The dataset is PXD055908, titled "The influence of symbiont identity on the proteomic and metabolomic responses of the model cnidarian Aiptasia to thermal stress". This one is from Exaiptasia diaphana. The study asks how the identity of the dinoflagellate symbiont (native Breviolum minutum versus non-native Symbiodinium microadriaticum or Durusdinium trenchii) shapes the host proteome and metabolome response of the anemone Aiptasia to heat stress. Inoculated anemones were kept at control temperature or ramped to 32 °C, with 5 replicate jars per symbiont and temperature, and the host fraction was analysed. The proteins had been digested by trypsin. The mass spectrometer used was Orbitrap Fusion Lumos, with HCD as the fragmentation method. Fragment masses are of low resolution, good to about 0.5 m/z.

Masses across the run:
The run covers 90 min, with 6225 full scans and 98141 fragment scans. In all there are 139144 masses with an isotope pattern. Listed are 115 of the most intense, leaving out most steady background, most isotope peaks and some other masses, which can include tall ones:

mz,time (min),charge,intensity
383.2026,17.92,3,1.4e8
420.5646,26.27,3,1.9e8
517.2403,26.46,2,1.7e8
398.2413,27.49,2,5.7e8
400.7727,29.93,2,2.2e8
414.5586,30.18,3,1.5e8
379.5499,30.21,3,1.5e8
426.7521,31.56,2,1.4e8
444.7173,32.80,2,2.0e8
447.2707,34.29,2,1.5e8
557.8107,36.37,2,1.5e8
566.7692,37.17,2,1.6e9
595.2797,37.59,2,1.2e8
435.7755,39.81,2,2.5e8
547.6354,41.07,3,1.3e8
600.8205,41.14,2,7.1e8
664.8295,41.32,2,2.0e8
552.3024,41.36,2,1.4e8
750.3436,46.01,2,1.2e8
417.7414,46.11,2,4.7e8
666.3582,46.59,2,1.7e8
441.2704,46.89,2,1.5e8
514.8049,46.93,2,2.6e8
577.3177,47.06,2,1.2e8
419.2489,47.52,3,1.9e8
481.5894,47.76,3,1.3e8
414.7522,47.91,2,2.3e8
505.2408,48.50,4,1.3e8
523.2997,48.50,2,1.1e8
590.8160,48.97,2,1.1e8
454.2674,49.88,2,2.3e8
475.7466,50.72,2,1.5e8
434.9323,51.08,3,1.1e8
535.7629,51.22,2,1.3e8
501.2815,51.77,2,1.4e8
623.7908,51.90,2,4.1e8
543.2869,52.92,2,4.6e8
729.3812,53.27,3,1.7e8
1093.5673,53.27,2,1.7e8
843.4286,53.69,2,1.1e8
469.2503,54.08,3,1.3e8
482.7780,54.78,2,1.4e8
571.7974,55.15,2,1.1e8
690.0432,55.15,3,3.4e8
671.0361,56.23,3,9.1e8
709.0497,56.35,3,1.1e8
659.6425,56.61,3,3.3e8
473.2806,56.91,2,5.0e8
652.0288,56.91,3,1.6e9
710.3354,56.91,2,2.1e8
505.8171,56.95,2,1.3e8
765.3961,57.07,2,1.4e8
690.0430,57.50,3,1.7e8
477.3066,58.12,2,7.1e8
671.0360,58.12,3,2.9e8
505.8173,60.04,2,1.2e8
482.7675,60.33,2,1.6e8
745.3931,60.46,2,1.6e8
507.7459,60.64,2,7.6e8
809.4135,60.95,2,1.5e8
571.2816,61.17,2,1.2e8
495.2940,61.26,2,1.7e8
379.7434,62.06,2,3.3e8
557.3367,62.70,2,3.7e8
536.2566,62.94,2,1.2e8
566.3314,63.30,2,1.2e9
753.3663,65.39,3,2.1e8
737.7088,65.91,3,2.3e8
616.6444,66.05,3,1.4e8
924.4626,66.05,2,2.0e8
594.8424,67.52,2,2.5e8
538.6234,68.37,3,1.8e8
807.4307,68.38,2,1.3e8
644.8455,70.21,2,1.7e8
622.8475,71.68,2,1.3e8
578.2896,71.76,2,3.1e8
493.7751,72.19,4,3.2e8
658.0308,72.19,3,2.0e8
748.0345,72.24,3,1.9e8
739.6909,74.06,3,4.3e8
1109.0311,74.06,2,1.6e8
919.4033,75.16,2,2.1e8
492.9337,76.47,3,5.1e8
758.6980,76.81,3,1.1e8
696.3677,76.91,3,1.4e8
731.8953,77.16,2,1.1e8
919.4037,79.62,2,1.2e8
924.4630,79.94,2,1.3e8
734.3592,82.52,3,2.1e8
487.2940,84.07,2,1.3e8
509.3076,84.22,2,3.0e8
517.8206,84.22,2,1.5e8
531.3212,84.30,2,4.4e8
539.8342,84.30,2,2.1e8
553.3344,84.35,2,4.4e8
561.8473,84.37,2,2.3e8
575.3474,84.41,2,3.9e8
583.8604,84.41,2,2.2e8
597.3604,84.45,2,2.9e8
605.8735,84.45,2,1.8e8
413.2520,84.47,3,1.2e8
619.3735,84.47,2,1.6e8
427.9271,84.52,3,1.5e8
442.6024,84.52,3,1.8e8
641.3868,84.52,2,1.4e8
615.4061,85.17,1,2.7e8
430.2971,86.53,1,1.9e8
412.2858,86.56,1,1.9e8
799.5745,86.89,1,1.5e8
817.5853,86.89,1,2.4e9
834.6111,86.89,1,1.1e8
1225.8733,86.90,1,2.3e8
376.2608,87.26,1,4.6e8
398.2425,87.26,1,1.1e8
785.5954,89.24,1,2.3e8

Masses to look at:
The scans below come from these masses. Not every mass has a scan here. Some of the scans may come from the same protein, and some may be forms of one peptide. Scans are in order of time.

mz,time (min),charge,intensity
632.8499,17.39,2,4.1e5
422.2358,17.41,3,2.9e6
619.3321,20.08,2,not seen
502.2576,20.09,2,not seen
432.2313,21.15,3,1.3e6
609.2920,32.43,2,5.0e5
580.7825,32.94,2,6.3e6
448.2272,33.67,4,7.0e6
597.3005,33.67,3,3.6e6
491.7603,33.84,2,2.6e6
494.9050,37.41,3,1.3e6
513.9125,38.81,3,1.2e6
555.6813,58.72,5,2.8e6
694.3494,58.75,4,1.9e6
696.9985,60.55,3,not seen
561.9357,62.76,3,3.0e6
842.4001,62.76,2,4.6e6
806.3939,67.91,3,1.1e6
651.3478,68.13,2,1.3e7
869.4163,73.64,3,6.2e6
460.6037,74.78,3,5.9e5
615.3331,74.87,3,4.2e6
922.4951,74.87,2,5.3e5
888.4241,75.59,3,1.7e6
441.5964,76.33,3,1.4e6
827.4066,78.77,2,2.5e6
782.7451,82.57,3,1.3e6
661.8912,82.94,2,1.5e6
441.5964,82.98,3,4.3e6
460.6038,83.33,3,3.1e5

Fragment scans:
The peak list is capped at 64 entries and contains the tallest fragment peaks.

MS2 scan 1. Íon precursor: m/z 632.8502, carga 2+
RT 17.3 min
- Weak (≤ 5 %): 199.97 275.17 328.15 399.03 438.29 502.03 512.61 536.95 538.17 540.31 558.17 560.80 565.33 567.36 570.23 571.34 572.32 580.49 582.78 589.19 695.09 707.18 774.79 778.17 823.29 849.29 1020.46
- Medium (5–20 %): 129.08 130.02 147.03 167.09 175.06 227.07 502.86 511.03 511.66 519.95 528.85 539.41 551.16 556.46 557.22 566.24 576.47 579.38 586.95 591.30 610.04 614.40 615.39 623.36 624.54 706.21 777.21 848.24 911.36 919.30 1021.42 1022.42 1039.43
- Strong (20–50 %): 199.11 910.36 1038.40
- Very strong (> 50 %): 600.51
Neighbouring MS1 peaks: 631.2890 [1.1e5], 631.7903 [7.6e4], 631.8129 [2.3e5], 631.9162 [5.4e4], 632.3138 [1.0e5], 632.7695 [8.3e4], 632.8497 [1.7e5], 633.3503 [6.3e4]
Labelled peaks:
ion	m/z
y1 +K	147.03
y2 +K	275.17
y3 +Y	438.29
y4 +Q	566.24
y6 +QE	823.29
y7 +S	910.36
y8 +Q	1038.40
y8++	519.95
b2 +LI	227.07
b5 +QSQ	570.23
y1-H2O	129.08
y8-H2O	1020.46
y8-NH3	1021.42
a2	199.11
y7 isotope	911.36
y8-NH3 isotope	1022.42
y8 isotope	1039.43
Possible sequences:
* LIQSQEQYKK (secure, 99%)

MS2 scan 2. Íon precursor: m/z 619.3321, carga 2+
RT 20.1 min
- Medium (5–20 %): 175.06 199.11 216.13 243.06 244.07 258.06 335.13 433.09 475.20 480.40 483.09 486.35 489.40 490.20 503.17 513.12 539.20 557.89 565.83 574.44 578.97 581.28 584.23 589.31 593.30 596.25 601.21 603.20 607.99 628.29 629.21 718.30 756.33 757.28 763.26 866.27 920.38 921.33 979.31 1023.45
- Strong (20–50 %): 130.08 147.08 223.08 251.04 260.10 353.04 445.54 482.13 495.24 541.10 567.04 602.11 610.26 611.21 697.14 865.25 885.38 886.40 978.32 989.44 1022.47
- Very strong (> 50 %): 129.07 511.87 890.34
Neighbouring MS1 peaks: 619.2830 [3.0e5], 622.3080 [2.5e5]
Labelled peaks:
ion	m/z
y1 +K	147.08
y2 +I	260.10
y6	628.29
y7 +Q	756.33
y8 +E	885.38
y9 +H	1022.47
y9++	511.87
b2 +SQ	216.13
b3 +H	353.04
b4 +E	482.13
b6 +QS	697.14
b8 +PA	865.25
b9 +I	978.32
y1-H2O	129.07
y2-NH3	243.06
b3-H2O	335.13
parent-H2O++	610.26
b8 isotope	866.27
b9 isotope	979.31
y9 isotope	1023.45
Possible sequences:
* SQHEQSPAIIK (secure, 99%)

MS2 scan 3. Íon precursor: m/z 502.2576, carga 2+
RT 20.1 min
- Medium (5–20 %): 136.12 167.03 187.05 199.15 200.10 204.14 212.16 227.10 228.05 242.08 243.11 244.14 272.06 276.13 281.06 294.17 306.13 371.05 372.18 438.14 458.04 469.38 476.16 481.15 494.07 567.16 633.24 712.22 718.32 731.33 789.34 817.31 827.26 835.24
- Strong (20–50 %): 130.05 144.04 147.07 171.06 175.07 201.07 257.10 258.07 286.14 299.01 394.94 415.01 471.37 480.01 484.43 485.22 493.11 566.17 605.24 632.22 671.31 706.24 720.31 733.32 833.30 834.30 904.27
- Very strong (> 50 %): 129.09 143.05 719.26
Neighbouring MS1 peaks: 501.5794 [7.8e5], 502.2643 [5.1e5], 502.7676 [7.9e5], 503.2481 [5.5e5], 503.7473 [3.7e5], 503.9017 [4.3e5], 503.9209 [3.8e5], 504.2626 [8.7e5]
Labelled peaks:
ion	m/z
y1 +K	147.07
y5	476.16
y6 +E	605.24
y7 +I	718.32
y8 +D	833.30
y9 +A	904.27
b2 +VA	171.06
b3 +D	286.14
y1-H2O	129.09
y2-H2O	243.11
a2	143.05
parent-H2O++	493.11
Possible sequences:
* VADIESAGNK (secure, 99%)

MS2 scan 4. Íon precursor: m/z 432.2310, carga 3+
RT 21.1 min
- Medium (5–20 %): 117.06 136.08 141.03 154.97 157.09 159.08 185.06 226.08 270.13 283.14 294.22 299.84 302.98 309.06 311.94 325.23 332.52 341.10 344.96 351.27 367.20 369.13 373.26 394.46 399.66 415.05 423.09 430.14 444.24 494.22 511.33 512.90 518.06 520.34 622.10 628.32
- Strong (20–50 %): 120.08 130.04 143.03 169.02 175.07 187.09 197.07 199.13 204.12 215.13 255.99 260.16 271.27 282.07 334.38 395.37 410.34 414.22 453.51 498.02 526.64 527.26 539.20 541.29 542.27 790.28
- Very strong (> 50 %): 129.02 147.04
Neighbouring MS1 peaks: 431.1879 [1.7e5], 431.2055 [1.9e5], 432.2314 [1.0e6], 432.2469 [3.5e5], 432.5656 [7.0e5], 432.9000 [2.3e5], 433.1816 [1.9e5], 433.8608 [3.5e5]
Labelled peaks:
ion	m/z
y1 +K	147.04
y2 +I	260.16
y3 +I	373.26
y4 +A	444.24
y5 +P	541.29
y5++	271.27
y6 +S	628.32
b4	539.20
b4++	270.13
b5++ +Q	334.38
y1-H2O	129.02
a1	117.06
y5 isotope	542.27
Possible sequences:
* [+57.0215]-SQHEQSPAIIK (uncertain, 50%)
* SQH[+57.0215]EQSPAIIK (outside chance, 20%)

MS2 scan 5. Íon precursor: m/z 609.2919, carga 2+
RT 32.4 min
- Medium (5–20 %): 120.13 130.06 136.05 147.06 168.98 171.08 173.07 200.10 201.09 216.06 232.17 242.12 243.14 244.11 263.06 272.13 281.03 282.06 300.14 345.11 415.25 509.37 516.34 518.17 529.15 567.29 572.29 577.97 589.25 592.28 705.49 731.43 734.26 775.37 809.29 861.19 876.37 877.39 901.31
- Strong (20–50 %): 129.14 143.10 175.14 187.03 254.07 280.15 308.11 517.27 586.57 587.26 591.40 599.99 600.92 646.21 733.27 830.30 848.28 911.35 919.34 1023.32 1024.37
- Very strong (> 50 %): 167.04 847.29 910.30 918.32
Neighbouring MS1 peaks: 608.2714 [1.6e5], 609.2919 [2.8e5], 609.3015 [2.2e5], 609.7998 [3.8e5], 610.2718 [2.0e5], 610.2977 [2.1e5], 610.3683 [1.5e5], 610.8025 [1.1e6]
Labelled peaks:
ion	m/z
y1 +R	175.14
y2 +G	232.17
y3 +I	345.11
y4 +D[+57.0215]	517.27
y5 +E	646.21
y6 +S	733.27
y7 +N	847.29
y8 +A	918.32
y9++ +I	516.34
b2 +EG	187.03
b3 +I	300.14
b6 +ANS	572.29
y7-NH3	830.30
y8-NH3	901.31
b2-H2O	168.98
b3-H2O	282.06
a3	272.13
y4 isotope	518.17
y6 isotope	734.26
y7 isotope	848.28
y8 isotope	919.34
Possible sequences:
* EGIANSED[+57.0215]IGR (favoured, 70%)

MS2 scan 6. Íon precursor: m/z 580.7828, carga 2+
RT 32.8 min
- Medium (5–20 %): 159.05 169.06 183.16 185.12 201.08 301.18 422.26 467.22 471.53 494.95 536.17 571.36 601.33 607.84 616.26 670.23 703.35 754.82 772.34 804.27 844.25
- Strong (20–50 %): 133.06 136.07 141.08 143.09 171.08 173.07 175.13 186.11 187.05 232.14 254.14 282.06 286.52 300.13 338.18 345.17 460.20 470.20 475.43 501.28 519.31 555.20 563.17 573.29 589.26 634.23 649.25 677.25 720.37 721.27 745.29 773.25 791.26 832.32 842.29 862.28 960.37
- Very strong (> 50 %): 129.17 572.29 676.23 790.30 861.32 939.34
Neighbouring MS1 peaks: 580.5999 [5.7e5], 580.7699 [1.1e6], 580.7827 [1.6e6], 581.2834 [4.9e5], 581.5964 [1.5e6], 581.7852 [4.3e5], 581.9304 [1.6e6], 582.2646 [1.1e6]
Labelled peaks:
ion	m/z
y1 +R	175.13
y2 +G	232.14
y3 +I	345.17
y4 +D	460.20
y5 +E	589.26
y6 +S	676.23
y7 +N	790.30
y8 +A	861.32
b2 +EG	187.05
b3 +I	300.13
y7-H2O	772.34
y7-NH3	773.25
b2-H2O	169.06
b3-H2O	282.06
b5-H2O	467.22
b6-NH3	555.20
a2	159.05
y6 isotope	677.25
y7 isotope	791.26
y8 isotope	862.28
Possible sequences:
* EGIANSEDIGR (secure, 99%)

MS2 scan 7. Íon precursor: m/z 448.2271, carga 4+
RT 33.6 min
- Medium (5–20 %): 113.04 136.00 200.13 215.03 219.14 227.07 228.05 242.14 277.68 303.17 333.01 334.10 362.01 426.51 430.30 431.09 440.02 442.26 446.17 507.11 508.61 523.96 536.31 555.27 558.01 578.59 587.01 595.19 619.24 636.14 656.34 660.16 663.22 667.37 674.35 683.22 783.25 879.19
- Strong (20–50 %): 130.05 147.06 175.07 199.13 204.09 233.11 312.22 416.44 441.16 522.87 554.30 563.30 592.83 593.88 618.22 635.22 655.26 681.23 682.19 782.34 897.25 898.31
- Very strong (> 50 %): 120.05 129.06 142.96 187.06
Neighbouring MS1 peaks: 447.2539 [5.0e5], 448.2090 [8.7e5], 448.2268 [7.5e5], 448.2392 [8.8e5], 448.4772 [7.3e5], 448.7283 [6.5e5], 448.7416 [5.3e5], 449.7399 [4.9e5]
Labelled peaks:
ion	m/z
y1 +R	175.07
y2 +H	312.22
y3 +E	441.16
y4 +I	554.30
y5 +L	667.37
y13++	782.34
b2 +LI	227.07
y4-H2O	536.31
a2	199.13
Possible sequences:
* LIEDGNHQSELIEHR (secure, 99%)

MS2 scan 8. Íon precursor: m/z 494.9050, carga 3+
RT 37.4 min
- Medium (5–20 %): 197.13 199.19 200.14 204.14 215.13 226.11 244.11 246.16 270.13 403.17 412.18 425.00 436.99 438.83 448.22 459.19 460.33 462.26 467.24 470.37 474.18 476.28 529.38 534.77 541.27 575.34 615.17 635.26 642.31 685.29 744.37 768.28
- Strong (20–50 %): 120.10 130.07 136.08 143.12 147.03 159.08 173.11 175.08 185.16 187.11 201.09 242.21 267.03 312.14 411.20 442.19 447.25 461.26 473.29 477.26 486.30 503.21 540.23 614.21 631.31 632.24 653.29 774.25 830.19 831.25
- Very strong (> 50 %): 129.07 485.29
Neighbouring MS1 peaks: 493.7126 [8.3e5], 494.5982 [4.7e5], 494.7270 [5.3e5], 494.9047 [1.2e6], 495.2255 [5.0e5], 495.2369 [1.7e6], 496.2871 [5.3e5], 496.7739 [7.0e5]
Labelled peaks:
ion	m/z
y1 +R	175.08
y2 +H	312.14
y3 +V	411.20
y4 +E	540.23
y5 +L	653.29
y6 +D	768.28
b2 +HE	267.03
b4 +AF	485.29
b5 +E	614.21
b7 +TD	830.19
F immonium	120.10
y4 isotope	541.27
Possible sequences:
* HEAFETDLEVHR (secure, 99%)

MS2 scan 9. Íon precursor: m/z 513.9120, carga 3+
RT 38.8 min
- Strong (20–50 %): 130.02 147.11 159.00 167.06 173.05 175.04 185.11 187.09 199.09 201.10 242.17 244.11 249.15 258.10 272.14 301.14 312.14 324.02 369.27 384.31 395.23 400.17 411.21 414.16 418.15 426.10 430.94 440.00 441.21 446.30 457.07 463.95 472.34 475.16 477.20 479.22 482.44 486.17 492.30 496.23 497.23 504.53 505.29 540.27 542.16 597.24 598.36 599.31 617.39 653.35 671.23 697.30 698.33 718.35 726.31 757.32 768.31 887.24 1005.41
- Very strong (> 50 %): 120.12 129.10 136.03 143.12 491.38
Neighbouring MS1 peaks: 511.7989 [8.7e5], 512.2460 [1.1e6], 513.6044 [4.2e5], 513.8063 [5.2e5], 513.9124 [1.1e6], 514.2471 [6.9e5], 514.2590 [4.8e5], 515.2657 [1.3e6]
Labelled peaks:
ion	m/z
y1 +R	175.04
y2 +H	312.14
y3 +V	411.21
y4 +E	540.27
y5 +L	653.35
y6 +D	768.31
b2 +H[+57.0215]E	324.02
b3 +A	395.23
b4 +F	542.16
b5 +E	671.23
b7 +TD	887.24
a1	167.06
F immonium	120.12
Possible sequences:
* H[+57.0215]EAFETDLEVHR (uncertain, 45%)
* HE[+57.0215]AFETDLEVHR (outside chance, 25%)
* [+57.0215]-HEAFETDLEVHR (outside chance, 5%)

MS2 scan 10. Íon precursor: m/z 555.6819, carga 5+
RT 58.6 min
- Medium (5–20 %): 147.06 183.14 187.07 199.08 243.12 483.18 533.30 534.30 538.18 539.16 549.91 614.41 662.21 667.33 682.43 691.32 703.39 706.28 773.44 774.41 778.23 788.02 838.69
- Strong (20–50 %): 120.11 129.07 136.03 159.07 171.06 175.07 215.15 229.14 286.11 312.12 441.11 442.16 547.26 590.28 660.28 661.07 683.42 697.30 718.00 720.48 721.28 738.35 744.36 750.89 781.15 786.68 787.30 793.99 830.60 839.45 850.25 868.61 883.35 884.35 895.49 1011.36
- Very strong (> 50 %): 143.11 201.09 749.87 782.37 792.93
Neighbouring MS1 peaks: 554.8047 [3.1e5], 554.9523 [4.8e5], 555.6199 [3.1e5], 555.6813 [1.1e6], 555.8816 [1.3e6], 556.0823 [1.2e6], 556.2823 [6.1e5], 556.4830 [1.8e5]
Relative to scan 7, this peptide measures about 984.49 Da heavier. Recurring here: that scan's y1, y2, y3, y5 and y13++.
Labelled peaks:
ion	m/z
y1 +R	175.07
y2 +H	312.12
y3 +E	441.11
y5 +LI	667.33
y7 +SE	883.35
y8 +Q	1011.36
y12++	718.00
y13++ +E	782.37
y14++ +I	838.69
y15++ +L	895.49
y20+++	749.87
y21+++ +E	792.93
b2 +VA	171.06
b3 +D	286.11
b11++	549.91
a2	143.11
y11++ or b19+++	660.28
y7 isotope	884.35
Possible sequences:
* VADIESAGNKLIEDGNHQSELIEHR (secure, 99%)

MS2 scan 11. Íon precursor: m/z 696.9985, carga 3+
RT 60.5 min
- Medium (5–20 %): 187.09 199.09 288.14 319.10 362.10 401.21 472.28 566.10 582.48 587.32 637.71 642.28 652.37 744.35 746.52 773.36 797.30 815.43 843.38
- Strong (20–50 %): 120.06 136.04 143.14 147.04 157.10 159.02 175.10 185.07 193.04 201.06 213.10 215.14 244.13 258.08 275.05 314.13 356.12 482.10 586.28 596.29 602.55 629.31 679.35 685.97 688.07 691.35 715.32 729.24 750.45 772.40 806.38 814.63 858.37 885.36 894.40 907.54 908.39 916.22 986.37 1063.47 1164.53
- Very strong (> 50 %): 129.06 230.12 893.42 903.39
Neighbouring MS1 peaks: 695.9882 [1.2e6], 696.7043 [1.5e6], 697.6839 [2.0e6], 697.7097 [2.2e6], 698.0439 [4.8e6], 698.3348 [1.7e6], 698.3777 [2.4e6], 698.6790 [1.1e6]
Labelled peaks:
ion	m/z
y1 +R	175.10
y6	729.24
y7 +E	858.37
y8 +Q	986.37
y10++ +AL	586.28
y11++ +S	629.31
y12++ +I	685.97
y13++ +E	750.45
b2 +C[+57.0215]N	275.05
b3 +S	362.10
y1-H2O	157.10
b2-NH3	258.08
F immonium	120.06
Possible sequences:
* C[+57.0215]NSVEEISALQEAHAQFR (secure, 99%)

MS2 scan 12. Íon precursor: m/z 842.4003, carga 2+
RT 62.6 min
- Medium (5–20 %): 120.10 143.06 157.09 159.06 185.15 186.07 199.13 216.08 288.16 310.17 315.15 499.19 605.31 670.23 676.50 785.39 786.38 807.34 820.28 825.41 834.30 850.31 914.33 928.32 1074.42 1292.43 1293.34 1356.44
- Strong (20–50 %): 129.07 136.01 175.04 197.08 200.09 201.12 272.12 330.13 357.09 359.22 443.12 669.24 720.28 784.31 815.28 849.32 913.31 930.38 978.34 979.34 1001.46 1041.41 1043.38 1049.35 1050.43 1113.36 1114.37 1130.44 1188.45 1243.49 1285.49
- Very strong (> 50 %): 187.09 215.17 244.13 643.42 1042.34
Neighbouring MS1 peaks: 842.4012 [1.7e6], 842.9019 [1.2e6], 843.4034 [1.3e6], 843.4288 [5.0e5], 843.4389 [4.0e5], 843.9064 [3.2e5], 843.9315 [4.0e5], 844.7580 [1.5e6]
Labelled peaks:
ion	m/z
y1 +R	175.04
y2 +L	288.16
y3 +A	359.22
y5 +M[+15.9949]Y	669.24
y6 +D	784.31
y7 +E	913.31
y8 +E	1042.34
y9 +A	1113.36
y11 +DQ	1356.44
b2 +LT	215.17
b4 +LD	443.12
y1-H2O	157.09
b2-H2O	197.08
b3-H2O	310.17
a2	187.09
Y immonium	136.01
y7 isotope	914.33
y8 isotope	1043.38
y9 isotope	1114.37
Possible sequences:
* LTLDQAEEDM[+15.9949]YALR (secure, 99%)

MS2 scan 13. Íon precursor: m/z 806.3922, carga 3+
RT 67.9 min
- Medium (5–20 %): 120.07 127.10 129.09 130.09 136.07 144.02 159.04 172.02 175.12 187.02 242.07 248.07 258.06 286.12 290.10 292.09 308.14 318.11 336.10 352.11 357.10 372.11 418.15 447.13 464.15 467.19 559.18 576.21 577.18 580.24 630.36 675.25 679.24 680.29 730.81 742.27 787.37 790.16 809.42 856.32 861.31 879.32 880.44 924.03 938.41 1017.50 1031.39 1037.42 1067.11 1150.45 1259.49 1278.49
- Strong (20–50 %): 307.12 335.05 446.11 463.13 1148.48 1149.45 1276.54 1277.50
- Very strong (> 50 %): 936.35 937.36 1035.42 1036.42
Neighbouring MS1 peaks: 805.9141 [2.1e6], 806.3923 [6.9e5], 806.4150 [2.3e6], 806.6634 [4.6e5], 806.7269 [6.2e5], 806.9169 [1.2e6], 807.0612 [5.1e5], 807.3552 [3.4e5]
Labelled peaks:
ion	m/z
y1 +R	175.12
y8	861.31
y10 +GI	1031.39
y14++	730.81
y15++ +I	787.37
y16++ +W	880.44
y17++ +S	924.03
b2 +AD	187.02
b3 +V	286.12
a3	258.06
a6	630.36
Possible sequences:
* ADVVE[+57.0215]SWIGDKEGIANSEDIGR (outside chance, 30%)
* [+57.0215]-ADVVESWIGDKEGIANSEDIGR (outside chance, 5%)

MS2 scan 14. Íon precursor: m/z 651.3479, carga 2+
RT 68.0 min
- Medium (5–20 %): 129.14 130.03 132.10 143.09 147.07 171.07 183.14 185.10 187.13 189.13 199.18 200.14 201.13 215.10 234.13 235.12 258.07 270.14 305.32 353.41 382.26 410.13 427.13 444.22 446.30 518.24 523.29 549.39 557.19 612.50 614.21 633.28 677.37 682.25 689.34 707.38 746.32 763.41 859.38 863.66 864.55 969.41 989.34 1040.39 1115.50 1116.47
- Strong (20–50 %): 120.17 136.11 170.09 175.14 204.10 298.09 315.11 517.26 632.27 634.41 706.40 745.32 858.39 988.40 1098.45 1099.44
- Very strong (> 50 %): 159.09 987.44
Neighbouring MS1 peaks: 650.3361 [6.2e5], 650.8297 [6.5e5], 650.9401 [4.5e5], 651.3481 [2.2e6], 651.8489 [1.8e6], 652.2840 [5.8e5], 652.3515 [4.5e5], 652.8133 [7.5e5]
Labelled peaks:
ion	m/z
y1 +R	175.14
y4 +SLA	446.30
y5 +A	517.26
y6 +D	632.27
y7 +L	745.32
y8 +L	858.39
y9 +E	987.44
y10 +Q	1115.50
b2 +WQ	315.11
b3 +E	444.22
b4 +L	557.19
y6-H2O	614.21
b2-NH3	298.09
b3-NH3	427.13
y5 isotope	518.24
y6 isotope	633.28
y7 isotope	746.32
y8 isotope	859.38
y9 isotope	988.40
y10 isotope	1116.47
Possible sequences:
* WQELLDASLAR (secure, 99%)

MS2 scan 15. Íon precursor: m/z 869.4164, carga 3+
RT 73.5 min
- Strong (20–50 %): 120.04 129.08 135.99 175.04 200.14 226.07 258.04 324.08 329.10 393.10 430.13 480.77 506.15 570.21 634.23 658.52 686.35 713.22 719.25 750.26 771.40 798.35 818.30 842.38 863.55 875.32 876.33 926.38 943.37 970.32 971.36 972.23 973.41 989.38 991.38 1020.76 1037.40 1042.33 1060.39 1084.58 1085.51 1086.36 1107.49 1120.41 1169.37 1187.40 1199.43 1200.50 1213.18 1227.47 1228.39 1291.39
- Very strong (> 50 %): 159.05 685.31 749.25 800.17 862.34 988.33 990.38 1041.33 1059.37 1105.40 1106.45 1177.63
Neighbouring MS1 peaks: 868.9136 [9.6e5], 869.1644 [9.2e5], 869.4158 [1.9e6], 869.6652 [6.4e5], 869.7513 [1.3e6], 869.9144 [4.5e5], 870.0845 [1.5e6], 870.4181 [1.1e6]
Labelled peaks:
ion	m/z
y1 +R	175.04
y3 +AM[+15.9949]	393.10
y4 +L	506.15
y5 +Q	634.23
y6 +D	749.25
y7 +L	862.34
y8 +Q	990.38
y9 +D	1105.40
y10 +W	1291.39
b6	719.25
b7 +V	818.30
b8 +G	875.32
b9 +L	988.33
b10 +A	1059.37
b11 +Q	1187.40
b12++ +Q	658.52
b9-H2O	970.32
b11-H2O	1169.37
Y immonium	135.99
W immonium	159.05
y6 isotope	750.26
b8 isotope	876.33
b9 isotope	989.38
y8 isotope	991.38
b10 isotope	1060.39
y9 isotope	1106.45
Possible sequences:
* YTEHSTVGLAQQWDQLDQLAM[+15.9949]R (secure, 99%)

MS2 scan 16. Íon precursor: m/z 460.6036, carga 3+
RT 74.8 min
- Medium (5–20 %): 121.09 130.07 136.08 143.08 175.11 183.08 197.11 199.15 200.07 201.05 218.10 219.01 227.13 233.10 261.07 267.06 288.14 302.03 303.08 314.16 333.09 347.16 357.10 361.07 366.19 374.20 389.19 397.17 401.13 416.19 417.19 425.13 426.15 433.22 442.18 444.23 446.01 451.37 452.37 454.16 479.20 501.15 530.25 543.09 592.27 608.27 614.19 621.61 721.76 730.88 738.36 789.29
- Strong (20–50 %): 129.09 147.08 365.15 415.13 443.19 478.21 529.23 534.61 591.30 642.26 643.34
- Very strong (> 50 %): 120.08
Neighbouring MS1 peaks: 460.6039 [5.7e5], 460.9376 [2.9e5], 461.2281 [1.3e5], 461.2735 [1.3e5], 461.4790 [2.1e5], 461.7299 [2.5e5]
Labelled peaks:
ion	m/z
y1 +K	147.08
y2 +A	218.10
y3 +F	365.15
y4 +L	478.21
y5 +L	591.30
y6 +F	738.36
b2++ +[+57.0215]-KV	143.08
b4 +ED	529.23
b5 +L	642.26
b6 +F	789.29
y2-NH3	201.05
y3-H2O	347.16
b3-NH3	397.17
b7-H2O++ or b7-NH3++	443.19
F immonium	120.08
y3 isotope	366.19
y4 isotope	479.20
b4 isotope	530.25
y5 isotope	592.27
Possible sequences:
* [+57.0215]-KVEDLFLLFAK (uncertain, 45%)
* KVED[+57.0215]LFLLFAK (outside chance, 15%)
* KVE[+57.0215]DLFLLFAK (outside chance, 10%)

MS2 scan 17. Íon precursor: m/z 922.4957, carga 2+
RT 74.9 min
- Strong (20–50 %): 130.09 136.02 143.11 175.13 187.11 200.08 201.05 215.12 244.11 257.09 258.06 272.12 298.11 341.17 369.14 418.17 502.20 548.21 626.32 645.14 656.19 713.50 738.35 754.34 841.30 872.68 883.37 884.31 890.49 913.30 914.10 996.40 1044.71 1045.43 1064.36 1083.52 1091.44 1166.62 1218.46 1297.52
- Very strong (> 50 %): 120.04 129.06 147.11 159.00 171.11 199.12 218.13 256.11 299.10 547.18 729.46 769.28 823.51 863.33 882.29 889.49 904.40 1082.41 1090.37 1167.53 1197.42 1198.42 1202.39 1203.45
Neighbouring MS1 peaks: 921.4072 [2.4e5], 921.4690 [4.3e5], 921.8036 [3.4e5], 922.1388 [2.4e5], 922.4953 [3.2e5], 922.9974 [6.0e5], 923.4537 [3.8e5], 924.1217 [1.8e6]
Labelled peaks:
ion	m/z
y1 +K	147.11
y2 +A	218.13
y4 +SL	418.17
y5 +E	547.18
y8 +DEL	904.40
y9 +W	1090.37
y10 +K	1218.46
y12++ +QE	738.35
y14++ +GL	823.51
b2 +VV	199.12
b3 +G	256.11
b4 +L	369.14
b6 +QE	626.32
b7 +K	754.34
y1-H2O	129.06
a2	171.11
parent-H2O++	913.30
W immonium	159.00
y9 isotope	1091.44
Possible sequences:
* VVGLQEKWDELESLAK (secure, 99%)

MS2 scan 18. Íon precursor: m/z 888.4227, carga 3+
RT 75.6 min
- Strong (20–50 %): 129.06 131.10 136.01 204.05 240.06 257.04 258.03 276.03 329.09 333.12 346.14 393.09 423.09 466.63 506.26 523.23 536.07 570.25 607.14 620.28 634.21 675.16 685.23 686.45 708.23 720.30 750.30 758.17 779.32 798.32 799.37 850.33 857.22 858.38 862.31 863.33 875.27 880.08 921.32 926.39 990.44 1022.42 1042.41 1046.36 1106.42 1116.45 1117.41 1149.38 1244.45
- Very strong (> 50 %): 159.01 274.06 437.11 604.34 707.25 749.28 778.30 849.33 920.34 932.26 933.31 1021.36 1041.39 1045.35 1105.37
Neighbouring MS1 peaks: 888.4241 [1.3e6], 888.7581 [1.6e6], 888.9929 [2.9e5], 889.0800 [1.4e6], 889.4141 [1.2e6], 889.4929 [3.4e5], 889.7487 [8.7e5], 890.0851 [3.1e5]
Labelled peaks:
ion	m/z
y3 +AM[+15.9949]R	393.09
y4 +L	506.26
y5 +Q	634.21
y6 +D	749.28
y7 +L	862.31
y8 +Q	990.44
y9 +D	1105.37
b5	675.16
b7 +TV	875.27
b8 +G	932.26
b8++	466.63
b9 +L	1045.35
b9++	523.23
b10 +A	1116.45
b11 +Q	1244.45
b5-H2O++	329.09
b6-H2O	758.17
a3	423.09
Y immonium	136.01
W immonium	159.01
y6 isotope	750.30
b8 isotope	933.31
b9 isotope	1046.36
y9 isotope	1106.42
b10 isotope	1117.41
Possible sequences:
* [+57.0215]-YTEHSTVGLAQQWDQLDQLAM[+15.9949]R (outside chance, 35%)
* YTEH[+57.0215]STVGLAQQWDQLDQLAM[+15.9949]R (outside chance, 25%)
* YTE[+57.0215]HSTVGLAQQWDQLDQLAM[+15.9949]R (outside chance, 10%)

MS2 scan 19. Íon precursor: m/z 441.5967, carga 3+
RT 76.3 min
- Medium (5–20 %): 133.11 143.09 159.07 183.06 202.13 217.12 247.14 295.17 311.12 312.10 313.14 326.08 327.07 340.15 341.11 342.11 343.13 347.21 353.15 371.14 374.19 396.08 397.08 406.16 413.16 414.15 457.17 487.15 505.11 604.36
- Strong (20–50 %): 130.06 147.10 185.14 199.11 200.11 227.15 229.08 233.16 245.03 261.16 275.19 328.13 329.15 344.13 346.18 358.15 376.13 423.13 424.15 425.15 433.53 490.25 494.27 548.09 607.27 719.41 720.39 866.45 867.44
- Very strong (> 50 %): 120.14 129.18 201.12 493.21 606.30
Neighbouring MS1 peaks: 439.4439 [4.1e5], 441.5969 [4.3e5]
Labelled peaks:
ion	m/z
y1 +K	147.10
y2 +K	275.19
y3 +A	346.18
y4 +F	493.21
y4++	247.14
y5 +L	606.30
y6 +L	719.41
y7 +F	866.45
y8++ +L	490.25
y9++ +D	548.09
b2 +VE	229.08
b3 +D	344.13
b4 +L	457.17
y3-H2O	328.13
y3-NH3	329.15
b3-H2O	326.08
a2	201.12
F immonium	120.14
y4 isotope	494.27
y5 isotope	607.27
y6 isotope	720.39
y7 isotope	867.44
Possible sequences:
* VEDLFLLFAKK (secure, 99%)

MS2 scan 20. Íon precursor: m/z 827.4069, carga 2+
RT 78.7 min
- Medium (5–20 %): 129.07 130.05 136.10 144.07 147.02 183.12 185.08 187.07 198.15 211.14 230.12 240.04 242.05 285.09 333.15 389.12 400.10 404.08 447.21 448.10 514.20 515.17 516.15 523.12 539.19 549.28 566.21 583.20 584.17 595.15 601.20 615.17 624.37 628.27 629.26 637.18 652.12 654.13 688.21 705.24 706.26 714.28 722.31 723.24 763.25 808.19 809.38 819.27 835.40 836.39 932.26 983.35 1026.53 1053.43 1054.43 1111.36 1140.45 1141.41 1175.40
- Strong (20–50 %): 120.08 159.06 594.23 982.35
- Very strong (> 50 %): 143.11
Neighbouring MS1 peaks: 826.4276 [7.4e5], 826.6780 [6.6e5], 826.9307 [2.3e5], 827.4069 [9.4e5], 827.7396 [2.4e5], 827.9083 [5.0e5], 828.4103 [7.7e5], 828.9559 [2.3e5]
Labelled peaks:
ion	m/z
y1 +K	147.02
y2 +W	333.15
y3 +N	447.21
y4 +F	594.23
y5 +Q	722.31
y6 +L	835.40
y7 +F	982.35
y8 +A	1053.43
y9 +S	1140.45
b2 +[+57.0215]-LN	285.09
b3 +D	400.10
b4 +N	514.20
b5 +S	601.20
b7 +AF	819.27
b8 +L	932.26
y1-H2O	129.07
y5-NH3	705.24
b5-H2O	583.20
b6-H2O	654.13
a1	143.11
F immonium	120.08
W immonium	159.06
y4 isotope	595.15
y5-NH3 isotope	706.26
y5 isotope	723.24
y6 isotope	836.39
y7 isotope	983.35
y9 isotope	1141.41
Possible sequences:
* [+57.0215]-LNDNSAFLQFNWK (favoured, 70%)

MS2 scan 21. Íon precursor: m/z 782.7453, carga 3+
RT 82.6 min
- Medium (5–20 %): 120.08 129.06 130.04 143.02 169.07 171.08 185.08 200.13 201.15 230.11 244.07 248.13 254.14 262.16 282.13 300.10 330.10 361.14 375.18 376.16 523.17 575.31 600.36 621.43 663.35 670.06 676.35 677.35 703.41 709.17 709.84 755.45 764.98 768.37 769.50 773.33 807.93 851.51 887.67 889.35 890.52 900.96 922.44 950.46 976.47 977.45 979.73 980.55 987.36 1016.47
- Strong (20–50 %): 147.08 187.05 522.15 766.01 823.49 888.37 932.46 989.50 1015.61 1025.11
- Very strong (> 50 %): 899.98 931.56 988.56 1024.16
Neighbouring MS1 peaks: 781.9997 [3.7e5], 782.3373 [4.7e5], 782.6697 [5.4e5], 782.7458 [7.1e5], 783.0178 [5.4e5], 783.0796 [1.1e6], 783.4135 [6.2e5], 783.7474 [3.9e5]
Labelled peaks:
ion	m/z
y1 +K	147.08
y2 +T	248.13
y3 +I	361.14
y5 +TL	575.31
y6 +Q	703.41
y9 +SSV	976.47
y14++	766.01
y15++ +D	823.49
y17++ +SE	931.56
y18++ +N	988.56
y19++ +A	1024.16
b2 +EG	187.05
b3 +I	300.10
y1-H2O	129.06
y2-H2O	230.11
b2-H2O	169.07
b3-H2O	282.13
y9 isotope	977.45
Possible sequences:
* EGIANSEDIGRDLSSVQTLITK (secure, 99%)

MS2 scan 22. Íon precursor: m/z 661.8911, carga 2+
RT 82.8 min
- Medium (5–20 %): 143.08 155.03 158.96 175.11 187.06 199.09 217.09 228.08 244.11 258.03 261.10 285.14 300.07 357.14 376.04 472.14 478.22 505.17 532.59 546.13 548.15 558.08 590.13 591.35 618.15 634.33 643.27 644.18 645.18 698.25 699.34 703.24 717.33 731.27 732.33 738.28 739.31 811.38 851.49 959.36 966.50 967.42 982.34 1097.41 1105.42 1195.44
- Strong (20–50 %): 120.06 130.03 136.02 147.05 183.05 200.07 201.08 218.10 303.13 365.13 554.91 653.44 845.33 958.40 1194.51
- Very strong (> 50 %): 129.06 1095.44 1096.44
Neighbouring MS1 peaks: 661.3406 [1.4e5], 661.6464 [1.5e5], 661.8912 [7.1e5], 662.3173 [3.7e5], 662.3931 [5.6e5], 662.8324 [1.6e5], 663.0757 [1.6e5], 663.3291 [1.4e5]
Labelled peaks:
ion	m/z
y1 +K	147.05
y2 +A	218.10
y3 +F	365.13
y4 +L	478.22
y5 +L	591.35
y6 +F	738.28
y7 +L	851.49
y8 +D	966.50
y9 +E	1095.44
y10 +V	1194.51
b2 +KV	228.08
b3 +E	357.14
b4 +D	472.14
b6 +LF	732.33
b7 +L	845.33
b8 +L	958.40
b9 +F	1105.42
y1-H2O	129.06
a2 or y2-H2O	200.07
F immonium	120.06
b8 isotope	959.36
y8 isotope	967.42
y10 isotope	1195.44
Possible sequences:
* KVEDLFLLFAK (secure, 99%)

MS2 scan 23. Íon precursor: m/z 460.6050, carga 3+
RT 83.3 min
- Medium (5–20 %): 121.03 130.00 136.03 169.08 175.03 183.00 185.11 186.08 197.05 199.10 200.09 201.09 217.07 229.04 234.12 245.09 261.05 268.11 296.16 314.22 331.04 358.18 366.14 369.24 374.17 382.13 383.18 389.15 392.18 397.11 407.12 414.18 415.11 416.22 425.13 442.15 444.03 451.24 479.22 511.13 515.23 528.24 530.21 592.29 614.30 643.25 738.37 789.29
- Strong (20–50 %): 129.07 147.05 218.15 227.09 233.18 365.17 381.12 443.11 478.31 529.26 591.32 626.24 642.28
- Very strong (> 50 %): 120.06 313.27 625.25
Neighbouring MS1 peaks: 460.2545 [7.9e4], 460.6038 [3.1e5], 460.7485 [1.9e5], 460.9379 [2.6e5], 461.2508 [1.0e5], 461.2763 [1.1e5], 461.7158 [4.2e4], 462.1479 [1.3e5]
Relative to scan 22, the neutral mass is about 57.03 Da heavier. Recurring here: that scan's y1, y2, y3, y4, y5 and y6. Moved by the same mass: scan 22's b3 to 414.18, b4 to 529.26, b6 to 789.29.
Labelled peaks:
ion	m/z
y1 +K	147.05
y2 +A	218.15
y3 +F	365.17
y4 +L	478.31
y5 +L	591.32
y5++	296.16
y6 +F	738.37
b1 +[+57.0215]-K	186.08
b3 +VE	414.18
b4 +D	529.26
b5 +L	642.28
b6 +F	789.29
y1-H2O	129.07
y2-NH3	201.09
b2-NH3	268.11
F immonium	120.06
y3 isotope	366.14
y4 isotope	479.22
b4 isotope	530.21
y5 isotope	592.29
b5 isotope	643.25
Possible sequences:
* [+57.0215]-KVEDLFLLFAK (favoured, 70%)

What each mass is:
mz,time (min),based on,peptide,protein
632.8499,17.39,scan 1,LIQSQEQYKK,Spectrin alpha chain (A0A913XIN2)
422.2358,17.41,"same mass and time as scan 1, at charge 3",LIQSQEQYKK,Spectrin alpha chain (A0A913XIN2)
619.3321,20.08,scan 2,SQHEQSPAIIK,Spectrin alpha chain (A0A913XIN2)
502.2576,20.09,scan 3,VADIESAGNK,Spectrin alpha chain (A0A913XIN2)
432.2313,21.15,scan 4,[+57.0215]-SQHEQSPAIIK (only a guess),"Spectrin alpha chain (A0A913XIN2), if the peptide is right"
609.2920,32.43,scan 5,EGIANSED[+57.0215]IGR (uncertain),"Spectrin alpha chain (A0A913XIN2), if the peptide is right"
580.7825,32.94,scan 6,EGIANSEDIGR,Spectrin alpha chain (A0A913XIN2)
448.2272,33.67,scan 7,LIEDGNHQSELIEHR,Spectrin alpha chain (A0A913XIN2)
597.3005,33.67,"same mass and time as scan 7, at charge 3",LIEDGNHQSELIEHR,Spectrin alpha chain (A0A913XIN2)
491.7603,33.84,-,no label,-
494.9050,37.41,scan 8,HEAFETDLEVHR,Spectrin alpha chain (A0A913XIN2)
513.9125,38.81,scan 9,H[+57.0215]EAFETDLEVHR (only a guess),"Spectrin alpha chain (A0A913XIN2), if the peptide is right"
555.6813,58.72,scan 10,VADIESAGNKLIEDGNHQSELIEHR,Spectrin alpha chain (A0A913XIN2)
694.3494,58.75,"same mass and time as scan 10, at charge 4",VADIESAGNKLIEDGNHQSELIEHR,Spectrin alpha chain (A0A913XIN2)
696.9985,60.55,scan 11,C[+57.0215]NSVEEISALQEAHAQFR,Spectrin alpha chain (A0A913XIN2)
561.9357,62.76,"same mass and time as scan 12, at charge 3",LTLDQAEEDM[+15.9949]YALR,Spectrin alpha chain (A0A913XIN2)
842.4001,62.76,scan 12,LTLDQAEEDM[+15.9949]YALR,Spectrin alpha chain (A0A913XIN2)
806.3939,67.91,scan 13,ADVVE[+57.0215]SWIGDKEGIANSEDIGR (only a guess),"Spectrin alpha chain (A0A913XIN2), if the peptide is right"
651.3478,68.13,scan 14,WQELLDASLAR,Spectrin alpha chain (A0A913XIN2)
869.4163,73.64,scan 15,YTEHSTVGLAQQWDQLDQLAM[+15.9949]R,Spectrin alpha chain (A0A913XIN2)
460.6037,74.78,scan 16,[+57.0215]-KVEDLFLLFAK (only a guess),"Spectrin alpha chain (A0A913XIN2), if the peptide is right"
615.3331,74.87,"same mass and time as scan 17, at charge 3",VVGLQEKWDELESLAK,Spectrin alpha chain (A0A913XIN2)
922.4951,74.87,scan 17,VVGLQEKWDELESLAK,Spectrin alpha chain (A0A913XIN2)
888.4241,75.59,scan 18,[+57.0215]-YTEHSTVGLAQQWDQLDQLAM[+15.9949]R (only a guess),"Spectrin alpha chain (A0A913XIN2), if the peptide is right"
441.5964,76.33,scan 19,VEDLFLLFAKK,Spectrin alpha chain (A0A913XIN2)
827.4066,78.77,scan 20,[+57.0215]-LNDNSAFLQFNWK (uncertain),"Spectrin alpha chain (A0A913XIN2), if the peptide is right"
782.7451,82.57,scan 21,EGIANSEDIGRDLSSVQTLITK,Spectrin alpha chain (A0A913XIN2)
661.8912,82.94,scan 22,KVEDLFLLFAK,Spectrin alpha chain (A0A913XIN2)
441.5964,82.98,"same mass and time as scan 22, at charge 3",KVEDLFLLFAK,Spectrin alpha chain (A0A913XIN2)
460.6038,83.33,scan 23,[+57.0215]-KVEDLFLLFAK (uncertain),"Spectrin alpha chain (A0A913XIN2), if the peptide is right"

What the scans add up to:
- Scans 1, 2, 3, 6, 7, 8, 10, 11, 12, 14, 15, 17, 19, 21 and 22: 15 peptides of Spectrin alpha chain (A0A913XIN2). These scans cover residues 1791-1806, 1858-1869, 1872-1896, 1942-1963, 1992-2002, 2011-2021, 2025-2045, 2066-2097 and 2222-2243 of its 2413 residues. Scans 4, 5, 9, 13, 16, 18, 20 and 23 may belong here too.